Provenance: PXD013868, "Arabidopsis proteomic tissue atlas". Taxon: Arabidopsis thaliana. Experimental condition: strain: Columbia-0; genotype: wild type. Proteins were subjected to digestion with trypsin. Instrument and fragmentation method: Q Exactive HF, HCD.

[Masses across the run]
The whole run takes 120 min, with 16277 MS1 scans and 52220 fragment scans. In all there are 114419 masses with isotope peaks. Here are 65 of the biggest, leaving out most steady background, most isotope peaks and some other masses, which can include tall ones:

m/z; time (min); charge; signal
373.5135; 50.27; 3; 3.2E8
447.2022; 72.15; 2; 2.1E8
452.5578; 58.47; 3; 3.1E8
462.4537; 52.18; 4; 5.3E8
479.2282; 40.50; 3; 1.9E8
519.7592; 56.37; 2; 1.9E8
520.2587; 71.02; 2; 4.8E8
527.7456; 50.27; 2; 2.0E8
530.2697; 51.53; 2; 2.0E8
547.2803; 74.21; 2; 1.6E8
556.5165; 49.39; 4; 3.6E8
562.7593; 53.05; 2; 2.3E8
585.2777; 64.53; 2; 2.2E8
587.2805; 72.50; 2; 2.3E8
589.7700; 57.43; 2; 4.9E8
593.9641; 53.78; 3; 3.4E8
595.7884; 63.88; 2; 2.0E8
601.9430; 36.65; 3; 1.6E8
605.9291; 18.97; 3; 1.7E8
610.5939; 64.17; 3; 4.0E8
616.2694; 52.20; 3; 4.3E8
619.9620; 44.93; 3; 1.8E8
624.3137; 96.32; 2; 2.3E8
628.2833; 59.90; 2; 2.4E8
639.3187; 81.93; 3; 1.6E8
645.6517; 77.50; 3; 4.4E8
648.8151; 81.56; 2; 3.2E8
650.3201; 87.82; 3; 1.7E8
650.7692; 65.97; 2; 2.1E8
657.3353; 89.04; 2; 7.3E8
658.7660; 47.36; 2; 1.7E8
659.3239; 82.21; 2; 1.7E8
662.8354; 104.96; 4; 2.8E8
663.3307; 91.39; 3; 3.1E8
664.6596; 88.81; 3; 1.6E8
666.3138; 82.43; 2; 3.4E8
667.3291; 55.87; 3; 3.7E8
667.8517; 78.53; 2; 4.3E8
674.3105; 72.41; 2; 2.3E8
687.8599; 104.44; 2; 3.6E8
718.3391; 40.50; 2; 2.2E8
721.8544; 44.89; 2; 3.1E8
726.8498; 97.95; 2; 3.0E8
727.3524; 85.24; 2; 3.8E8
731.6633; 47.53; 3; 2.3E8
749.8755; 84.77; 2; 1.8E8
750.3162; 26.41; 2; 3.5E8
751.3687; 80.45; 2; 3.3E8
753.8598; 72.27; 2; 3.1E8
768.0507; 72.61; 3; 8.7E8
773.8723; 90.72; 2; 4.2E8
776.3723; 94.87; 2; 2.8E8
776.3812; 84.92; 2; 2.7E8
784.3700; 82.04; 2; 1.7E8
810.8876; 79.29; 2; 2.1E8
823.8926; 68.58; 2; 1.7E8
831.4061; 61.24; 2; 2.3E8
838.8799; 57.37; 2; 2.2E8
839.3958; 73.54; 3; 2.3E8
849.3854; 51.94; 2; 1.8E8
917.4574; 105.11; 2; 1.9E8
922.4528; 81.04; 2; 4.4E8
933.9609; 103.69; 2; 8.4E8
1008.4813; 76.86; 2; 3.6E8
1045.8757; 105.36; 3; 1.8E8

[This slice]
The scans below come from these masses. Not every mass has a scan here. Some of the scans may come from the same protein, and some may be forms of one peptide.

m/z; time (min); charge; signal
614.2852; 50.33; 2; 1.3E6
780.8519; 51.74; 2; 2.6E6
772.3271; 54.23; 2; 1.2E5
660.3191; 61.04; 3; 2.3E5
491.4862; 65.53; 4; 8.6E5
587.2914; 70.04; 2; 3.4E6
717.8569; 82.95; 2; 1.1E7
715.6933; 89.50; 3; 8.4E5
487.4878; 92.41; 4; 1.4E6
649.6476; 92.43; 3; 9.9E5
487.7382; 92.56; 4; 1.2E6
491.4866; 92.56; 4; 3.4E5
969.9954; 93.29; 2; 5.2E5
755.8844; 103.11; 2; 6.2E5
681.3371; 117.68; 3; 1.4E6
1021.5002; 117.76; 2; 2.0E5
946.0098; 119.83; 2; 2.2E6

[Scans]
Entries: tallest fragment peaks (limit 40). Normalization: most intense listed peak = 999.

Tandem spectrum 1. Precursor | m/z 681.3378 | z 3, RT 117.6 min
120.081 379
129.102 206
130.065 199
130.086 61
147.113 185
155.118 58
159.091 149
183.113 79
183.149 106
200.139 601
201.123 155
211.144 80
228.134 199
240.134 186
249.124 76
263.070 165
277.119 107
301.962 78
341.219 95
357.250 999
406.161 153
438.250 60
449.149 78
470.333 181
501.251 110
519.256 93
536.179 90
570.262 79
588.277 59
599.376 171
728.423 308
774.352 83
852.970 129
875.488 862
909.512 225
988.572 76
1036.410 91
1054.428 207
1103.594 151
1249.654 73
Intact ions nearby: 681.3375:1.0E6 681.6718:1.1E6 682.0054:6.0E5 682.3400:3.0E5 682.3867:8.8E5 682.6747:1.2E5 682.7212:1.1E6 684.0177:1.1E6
Matched peaks: 147.113 (y1+ +K); 357.250 (y3+ +PI); 470.333 (y4+ +I); 599.376 (y5+ +E); 728.423 (y6+ +E); 875.488 (y7+ +F); 438.250 (y7++); 988.572 (y8+ +I); 1103.594 (y9+ +D); 519.256 (b4+); 1054.428 (b8+); 129.102 (y1-H2O+); 130.086 (y1-NH3+); 240.134 (b2-H2O+); 501.251 (b4-H2O+); 588.277 (b5-H2O+); 774.352 (b6-H2O+); 1036.410 (b8-H2O+); 183.149 (internal IP-CO); 211.144 (internal IP); 249.124 (internal FE-CO); 263.070 (internal M(ox)D); 277.119 (internal FE); 406.161 (internal FEE); 449.149 (internal WM(ox)D); 536.179 (internal SWM(ox)D); 120.081 (F immonium); 159.091 (W immonium)
Sequences that fit:
1. EKNFSWM(ox)DIFEEIPIK - 99%

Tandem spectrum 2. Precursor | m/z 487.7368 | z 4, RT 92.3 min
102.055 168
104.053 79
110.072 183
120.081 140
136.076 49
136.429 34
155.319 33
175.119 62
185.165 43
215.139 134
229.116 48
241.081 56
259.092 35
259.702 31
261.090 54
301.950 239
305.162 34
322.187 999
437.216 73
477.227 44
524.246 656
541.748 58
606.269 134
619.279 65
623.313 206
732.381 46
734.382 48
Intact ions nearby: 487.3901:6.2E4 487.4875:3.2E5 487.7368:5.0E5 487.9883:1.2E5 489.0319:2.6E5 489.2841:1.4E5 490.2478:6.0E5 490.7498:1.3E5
Matched peaks: 175.119 (y1+ +R); 322.187 (y2+ +F); 437.216 (y3+ +D); 524.246 (y4+ +S); 623.313 (y5+ +V); 477.227 (b8++); 541.748 (b9++ +E); 606.269 (b10++ +E); 305.162 (y2-NH3+); 619.279 (y10-NH3++); 241.081 (internal EE-H2O); 259.092 (internal EE); 261.090 (internal EM); 102.055 (E immonium); 104.053 (M immonium); 110.072 (H immonium); 120.081 (F immonium)
Sequences that fit:
1. KAHELNEMEELVSDFR at M+1 - 99%

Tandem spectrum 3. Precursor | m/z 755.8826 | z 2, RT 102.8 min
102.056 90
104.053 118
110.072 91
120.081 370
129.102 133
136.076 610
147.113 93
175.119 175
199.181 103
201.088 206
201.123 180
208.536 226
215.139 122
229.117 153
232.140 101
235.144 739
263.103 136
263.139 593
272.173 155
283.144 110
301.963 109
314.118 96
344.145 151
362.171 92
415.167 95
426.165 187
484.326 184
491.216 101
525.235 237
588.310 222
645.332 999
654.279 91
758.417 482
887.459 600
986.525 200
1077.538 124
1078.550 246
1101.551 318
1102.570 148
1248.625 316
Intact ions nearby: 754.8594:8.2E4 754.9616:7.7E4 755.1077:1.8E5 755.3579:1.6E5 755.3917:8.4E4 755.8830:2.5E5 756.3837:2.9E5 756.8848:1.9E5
Matched peaks: 175.119 (y1+ +R); 232.140 (y2+ +G); 588.310 (y6+); 645.332 (y7+ +G); 758.417 (y8+ +I); 887.459 (y9+ +E); 986.525 (y10+ +V); 1101.551 (y11+ +D); 1248.625 (y12+ +F); 263.139 (b2+ +VY); 525.235 (b4+ +FD); 235.144 (a2+); 201.123 (internal VE-CO); 229.117 (internal VE); 263.103 (internal FD); 344.145 (internal DVE); 362.171 (internal FDV); 426.165 (internal YFD); 491.216 (internal FDVE); 102.056 (E immonium); 120.081 (F immonium); 136.076 (Y immonium)
Sequences that fit:
1. VYFDVEIGGEVAGR - 99%

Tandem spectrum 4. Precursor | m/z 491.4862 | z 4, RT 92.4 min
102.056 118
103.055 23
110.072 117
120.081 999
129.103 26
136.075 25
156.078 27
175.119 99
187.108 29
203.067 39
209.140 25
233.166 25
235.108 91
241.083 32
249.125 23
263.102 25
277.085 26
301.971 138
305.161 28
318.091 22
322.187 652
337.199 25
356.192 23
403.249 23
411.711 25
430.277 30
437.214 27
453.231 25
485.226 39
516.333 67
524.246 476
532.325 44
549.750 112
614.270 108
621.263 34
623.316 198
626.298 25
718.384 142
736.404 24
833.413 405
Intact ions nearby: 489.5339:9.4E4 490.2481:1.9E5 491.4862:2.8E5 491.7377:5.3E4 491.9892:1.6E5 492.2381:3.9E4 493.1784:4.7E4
Matched peaks: 175.119 (y1+ +R); 322.187 (y2+ +F); 437.214 (y3+ +D); 524.246 (y4+ +S); 623.316 (y5+ +V); 736.404 (y6+ +L); 337.199 (b3+ +KAH); 411.711 (b7++); 485.226 (b8++ +M(ox)); 549.750 (b9++ +E); 614.270 (b10++ +E); 305.161 (y2-NH3+); 718.384 (y6-H2O+); 187.108 (internal VS); 203.067 (internal SD); 235.108 (internal DF-CO); 263.102 (internal DF); 277.085 (internal EM(ox)); 102.056 (E immonium); 110.072 (H immonium); 120.081 (F immonium)
Sequences that fit:
1. KAHELNEM(ox)EELVSDFR - 99%

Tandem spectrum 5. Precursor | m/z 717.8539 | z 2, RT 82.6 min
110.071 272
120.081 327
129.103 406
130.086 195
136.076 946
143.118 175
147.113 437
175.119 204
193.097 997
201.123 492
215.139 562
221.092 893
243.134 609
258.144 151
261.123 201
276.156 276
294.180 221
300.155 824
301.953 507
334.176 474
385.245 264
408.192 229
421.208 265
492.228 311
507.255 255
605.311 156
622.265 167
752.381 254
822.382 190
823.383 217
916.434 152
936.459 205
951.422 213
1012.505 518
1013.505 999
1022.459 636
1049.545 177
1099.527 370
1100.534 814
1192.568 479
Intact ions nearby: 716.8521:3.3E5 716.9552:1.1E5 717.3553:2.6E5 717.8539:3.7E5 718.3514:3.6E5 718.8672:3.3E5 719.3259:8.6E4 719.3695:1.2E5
Matched peaks: 147.113 (y1+ +K); 276.156 (y2+ +E); 622.265 (y4+ +C(cam)W); 822.382 (y6+ +SL); 951.422 (y7+ +E); 1022.459 (y8+ +A); 1192.568 (y10+ +GI); 243.134 (b2+ +IE); 300.155 (b3+ +G); 129.103 (y1-H2O+); 130.086 (y1-NH3+); 258.144 (y2-H2O+); 215.139 (a2+)
Sequences that fit:
1. IEGIAESLC(cam)WEK - 99%

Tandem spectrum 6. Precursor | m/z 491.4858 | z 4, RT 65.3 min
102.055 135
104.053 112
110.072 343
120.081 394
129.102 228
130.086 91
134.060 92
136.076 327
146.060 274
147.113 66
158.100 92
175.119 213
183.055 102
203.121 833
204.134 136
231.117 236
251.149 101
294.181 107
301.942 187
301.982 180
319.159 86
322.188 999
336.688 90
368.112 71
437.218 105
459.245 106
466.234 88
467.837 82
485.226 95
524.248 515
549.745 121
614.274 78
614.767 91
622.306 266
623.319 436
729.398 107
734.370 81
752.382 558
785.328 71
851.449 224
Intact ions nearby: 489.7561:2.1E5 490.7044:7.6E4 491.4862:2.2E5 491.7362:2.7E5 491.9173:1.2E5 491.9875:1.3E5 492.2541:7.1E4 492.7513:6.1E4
Same precursor as scan 4, but 27 min earlier. Shared peaks include scan 4's b8++, b9++, b10++, y1+, y2+, y3+, y4+ and y5+.
Matched peaks: 175.119 (y1+ +R); 322.188 (y2+ +F); 437.218 (y3+ +D); 524.248 (y4+ +S); 623.319 (y5+ +V); 466.234 (b4+); 485.226 (b8++); 549.745 (b9++ +E); 614.274 (b10++ +E); 102.055 (E immonium); 104.053 (M immonium); 110.072 (H immonium); 120.081 (F immonium)
Sequences that fit:
1. KAHELNEM(ox)EELVSDFR - 99%

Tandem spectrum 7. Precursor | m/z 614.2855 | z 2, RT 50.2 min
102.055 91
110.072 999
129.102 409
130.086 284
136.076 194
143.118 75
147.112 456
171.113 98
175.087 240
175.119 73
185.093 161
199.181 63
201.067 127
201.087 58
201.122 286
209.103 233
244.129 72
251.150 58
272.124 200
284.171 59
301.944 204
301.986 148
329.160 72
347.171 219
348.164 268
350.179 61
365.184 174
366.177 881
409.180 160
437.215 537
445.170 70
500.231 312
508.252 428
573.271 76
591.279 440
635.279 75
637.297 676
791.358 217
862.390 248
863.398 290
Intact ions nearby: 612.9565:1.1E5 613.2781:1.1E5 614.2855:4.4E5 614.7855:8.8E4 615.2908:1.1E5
Matched peaks: 147.112 (y1+ +K); 365.184 (y2+ +W(diox)); 591.279 (y4+ +PE); 791.358 (y6+ +AE); 862.390 (y7+ +A); 500.231 (y8++ +H); 366.177 (b3+ +DIH); 437.215 (b4+ +A); 508.252 (b5+ +A); 637.297 (b6+ +E); 863.398 (b8+ +PE); 129.102 (y1-H2O+); 130.086 (y1-NH3+); 347.171 (y2-H2O+); 573.271 (y4-H2O+); 348.164 (b3-H2O+); 201.122 (a2+); 201.087 (internal AE); 209.103 (internal HA); 251.150 (internal IH); 272.124 (internal AAE); 409.180 (internal HAAE); 445.170 (internal PEW(diox)); 102.055 (E immonium); 110.072 (H immonium)
Sequences that fit:
1. DIHAAEPEW(diox)K - 90%

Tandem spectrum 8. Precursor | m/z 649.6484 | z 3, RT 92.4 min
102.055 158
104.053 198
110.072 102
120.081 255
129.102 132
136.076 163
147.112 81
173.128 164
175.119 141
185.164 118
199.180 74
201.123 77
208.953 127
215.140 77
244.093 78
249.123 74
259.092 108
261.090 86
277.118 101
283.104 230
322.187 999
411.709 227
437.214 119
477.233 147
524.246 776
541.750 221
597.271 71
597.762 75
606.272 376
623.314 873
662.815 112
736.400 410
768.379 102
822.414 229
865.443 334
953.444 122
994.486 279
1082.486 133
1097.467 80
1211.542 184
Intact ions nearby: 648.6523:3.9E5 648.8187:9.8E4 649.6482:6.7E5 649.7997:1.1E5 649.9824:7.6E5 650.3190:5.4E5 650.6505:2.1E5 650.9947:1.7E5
Compared with scan 6, this peptide measures about 15.99 Da lighter. The peaks in common include that scan's y1+, y2+, y3+, y4+ and y5+. Shifted by that mass, divided by the ion's charge: scan 6's b8++ to 477.233, b9++ to 541.750, b10++ to 606.272.
Matched peaks: 175.119 (y1+ +R); 322.187 (y2+ +F); 437.214 (y3+ +D); 524.246 (y4+ +S); 623.314 (y5+ +V); 736.400 (y6+ +L); 865.443 (y7+ +E); 994.486 (y8+ +E); 822.414 (b7+); 411.709 (b7++); 953.444 (b8+ +M); 477.233 (b8++); 1082.486 (b9+ +E); 541.750 (b9++); 1211.542 (b10+ +E); 606.272 (b10++); 662.815 (b11++ +L); 597.271 (b10-H2O++); 597.762 (b10-NH3++); 244.093 (internal NE); 259.092 (internal EE); 261.090 (internal EM); 102.055 (E immonium); 104.053 (M immonium); 110.072 (H immonium); 120.081 (F immonium)
Sequences that fit:
1. KAHELNEMEELVSDFR - 99%

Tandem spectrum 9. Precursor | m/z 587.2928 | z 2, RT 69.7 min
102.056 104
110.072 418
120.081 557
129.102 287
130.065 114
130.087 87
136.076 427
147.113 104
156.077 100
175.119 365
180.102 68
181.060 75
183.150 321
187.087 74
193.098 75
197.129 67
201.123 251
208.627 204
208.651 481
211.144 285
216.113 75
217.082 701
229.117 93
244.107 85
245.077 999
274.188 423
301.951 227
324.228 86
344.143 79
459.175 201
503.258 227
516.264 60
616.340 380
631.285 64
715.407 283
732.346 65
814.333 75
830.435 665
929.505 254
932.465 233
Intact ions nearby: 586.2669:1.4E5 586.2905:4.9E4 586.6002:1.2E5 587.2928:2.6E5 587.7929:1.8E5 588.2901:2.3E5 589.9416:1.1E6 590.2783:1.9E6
Matched peaks: 175.119 (y1+ +R); 274.188 (y2+ +V); 503.258 (y4+ +ND); 616.340 (y5+ +L); 715.407 (y6+ +V); 830.435 (y7+ +D); 929.505 (y8+ +V); 245.077 (b2+ +DE); 344.143 (b3+ +V); 459.175 (b4+ +D); 217.082 (a2+); 201.123 (internal EV-CO); 229.117 (internal EV); 102.056 (E immonium)
Sequences that fit:
1. DEVDVLNDVR - 99%

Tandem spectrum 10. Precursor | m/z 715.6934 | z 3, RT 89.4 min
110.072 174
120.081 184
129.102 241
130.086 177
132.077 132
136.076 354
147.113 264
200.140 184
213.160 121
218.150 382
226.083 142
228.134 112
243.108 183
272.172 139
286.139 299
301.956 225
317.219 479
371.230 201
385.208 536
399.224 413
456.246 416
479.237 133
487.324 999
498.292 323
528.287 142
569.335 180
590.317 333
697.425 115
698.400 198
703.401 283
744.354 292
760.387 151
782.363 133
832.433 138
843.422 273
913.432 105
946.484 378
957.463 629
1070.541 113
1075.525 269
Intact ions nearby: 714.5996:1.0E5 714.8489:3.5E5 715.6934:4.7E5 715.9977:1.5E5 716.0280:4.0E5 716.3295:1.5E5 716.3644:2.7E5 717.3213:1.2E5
Matched peaks: 147.113 (y1+ +K); 590.317 (y5+); 703.401 (y6+ +I); 832.433 (y7+ +E); 946.484 (y8+ +N); 1075.525 (y9+ +E); 744.354 (b6+); 843.422 (b7+ +V); 957.463 (b8+ +N); 479.237 (b8++); 1070.541 (b9+ +I); 129.102 (y1-H2O+); 130.086 (y1-NH3+); 371.230 (y3-H2O+); 456.246 (internal EVNI)
Sequences that fit:
1. ITREDEVNIENEISNLEK - 99%

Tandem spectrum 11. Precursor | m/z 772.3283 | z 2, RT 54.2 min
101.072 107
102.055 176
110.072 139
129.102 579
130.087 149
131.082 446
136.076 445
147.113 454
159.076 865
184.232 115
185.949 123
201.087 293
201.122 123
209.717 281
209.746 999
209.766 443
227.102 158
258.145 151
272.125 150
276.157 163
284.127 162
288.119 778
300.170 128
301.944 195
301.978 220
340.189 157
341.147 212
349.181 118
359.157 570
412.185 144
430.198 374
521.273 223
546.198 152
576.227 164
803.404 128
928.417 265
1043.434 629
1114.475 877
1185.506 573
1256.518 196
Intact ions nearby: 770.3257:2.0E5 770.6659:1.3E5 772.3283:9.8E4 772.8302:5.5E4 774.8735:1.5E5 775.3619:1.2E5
Matched peaks: 147.113 (y1+ +K); 521.273 (y4+ +TC(cam)L); 928.417 (y7+ +DYE); 1043.434 (y8+ +D); 1114.475 (y9+ +A); 1185.506 (y10+ +A); 159.076 (b2+ +SA); 288.119 (b3+ +E); 359.157 (b4+ +A); 430.198 (b5+ +A); 129.102 (y1-H2O+); 130.087 (y1-NH3+); 341.147 (b4-H2O+); 412.185 (b5-H2O+); 131.082 (a2+); 201.087 (internal AE); 272.125 (internal AEA); 102.055 (E immonium); 136.076 (Y immonium)
Sequences that fit:
1. SAEAAADDYETC(cam)LK - 99%

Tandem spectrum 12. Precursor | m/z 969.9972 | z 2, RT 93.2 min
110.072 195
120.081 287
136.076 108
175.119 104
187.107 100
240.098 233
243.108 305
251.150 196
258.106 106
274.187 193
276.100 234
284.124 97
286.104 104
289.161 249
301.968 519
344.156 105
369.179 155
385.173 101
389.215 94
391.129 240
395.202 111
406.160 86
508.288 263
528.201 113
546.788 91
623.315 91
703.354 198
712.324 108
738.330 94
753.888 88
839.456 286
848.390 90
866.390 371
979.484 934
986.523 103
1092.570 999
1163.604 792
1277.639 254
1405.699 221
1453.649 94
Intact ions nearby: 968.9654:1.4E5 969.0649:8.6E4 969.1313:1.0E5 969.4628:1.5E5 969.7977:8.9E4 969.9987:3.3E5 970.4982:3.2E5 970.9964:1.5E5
Matched peaks: 395.202 (b4+); 508.288 (b5+ +I); 623.315 (b6+ +D); 738.330 (b7+ +D); 866.390 (b8+ +Q); 979.484 (b9+ +I); 1092.570 (b10+ +L); 546.788 (b10++); 1163.604 (b11+ +A); 1277.639 (b12+ +N); 1405.699 (b13+ +Q); 703.354 (b13++); 753.888 (b14++ +T); 848.390 (b8-H2O+); 187.107 (internal SV); 243.108 (internal NQ); 344.156 (internal NQT); 110.072 (H immonium)
Sequences that fit:
1. HGSIIDDQILANQTDSVL - 99%

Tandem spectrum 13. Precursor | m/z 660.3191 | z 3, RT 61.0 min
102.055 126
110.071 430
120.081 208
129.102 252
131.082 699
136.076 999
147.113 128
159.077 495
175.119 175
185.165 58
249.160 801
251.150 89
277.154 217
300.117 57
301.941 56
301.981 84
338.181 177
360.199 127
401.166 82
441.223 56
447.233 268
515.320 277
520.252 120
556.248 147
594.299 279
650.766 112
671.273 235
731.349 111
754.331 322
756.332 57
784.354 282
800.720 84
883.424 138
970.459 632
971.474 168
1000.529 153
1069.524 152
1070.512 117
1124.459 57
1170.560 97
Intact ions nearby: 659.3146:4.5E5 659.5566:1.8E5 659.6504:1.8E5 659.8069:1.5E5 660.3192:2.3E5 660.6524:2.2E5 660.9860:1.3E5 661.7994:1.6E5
Matched peaks: 175.119 (y1+ +R); 441.223 (y3+ +EH); 556.248 (y4+ +D); 671.273 (y5+ +D); 784.354 (y6+ +I); 883.424 (y7+ +V); 970.459 (y8+ +S); 1069.524 (y9+ +V); 1170.560 (y10+ +T); 277.154 (b2+ +LY); 249.160 (a2+); 102.055 (E immonium); 110.071 (H immonium); 136.076 (Y immonium)
Sequences that fit:
1. LYDTTTNTVSVIDDEHR - 99%

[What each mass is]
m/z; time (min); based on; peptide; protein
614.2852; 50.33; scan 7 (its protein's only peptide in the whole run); DIHAAEPEW(diox)K; UGE3 (rests on one peptide)
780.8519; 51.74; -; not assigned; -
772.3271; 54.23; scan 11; SAEAAADDYETC(cam)LK; PGL3
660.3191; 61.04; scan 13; LYDTTTNTVSVIDDEHR; At3g45090
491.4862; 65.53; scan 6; KAHELNEM(ox)EELVSDFR; Myosin heavy chain-like protein (Q9SY40)
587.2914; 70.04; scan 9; DEVDVLNDVR; At4g18030
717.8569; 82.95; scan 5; IEGIAESLC(cam)WEK; At4g18030
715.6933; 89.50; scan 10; ITREDEVNIENEISNLEK; Myosin heavy chain-like protein (Q9SY40)
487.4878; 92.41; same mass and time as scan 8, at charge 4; KAHELNEMEELVSDFR; Myosin heavy chain-like protein (Q9SY40)
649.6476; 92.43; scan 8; KAHELNEMEELVSDFR; Myosin heavy chain-like protein (Q9SY40)
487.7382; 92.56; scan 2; KAHELNEMEELVSDFR at M+1; Myosin heavy chain-like protein (Q9SY40)
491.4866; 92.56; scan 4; KAHELNEM(ox)EELVSDFR; Myosin heavy chain-like protein (Q9SY40)
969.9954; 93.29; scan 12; HGSIIDDQILANQTDSVL; At3g45090
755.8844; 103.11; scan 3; VYFDVEIGGEVAGR; CYP20-3
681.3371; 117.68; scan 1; EKNFSWM(ox)DIFEEIPIK; TIF3H1
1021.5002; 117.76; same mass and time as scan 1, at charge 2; EKNFSWM(ox)DIFEEIPIK; TIF3H1
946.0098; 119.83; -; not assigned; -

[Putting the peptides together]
- Scans 2, 4, 6, 8 and 10: 2 peptides of Myosin heavy chain-like protein (At4g03620, Q9SY40). These scans cover residues 197-212 and 309-326 of its 342 residues.
- Scans 5 and 9: 2 peptides of Probable methyltransferase PMT14 (At4g18030, Q94EJ6). These scans cover residues 334-345 and 561-570 of its 621 residues.
- Scans 12 and 13: 2 peptides of P-loop NTPase domain-containing protein LPA1 homolog 2 (At3g45090, Q93ZS1). These scans cover residues 407-423 and 700-717 of its 717 residues.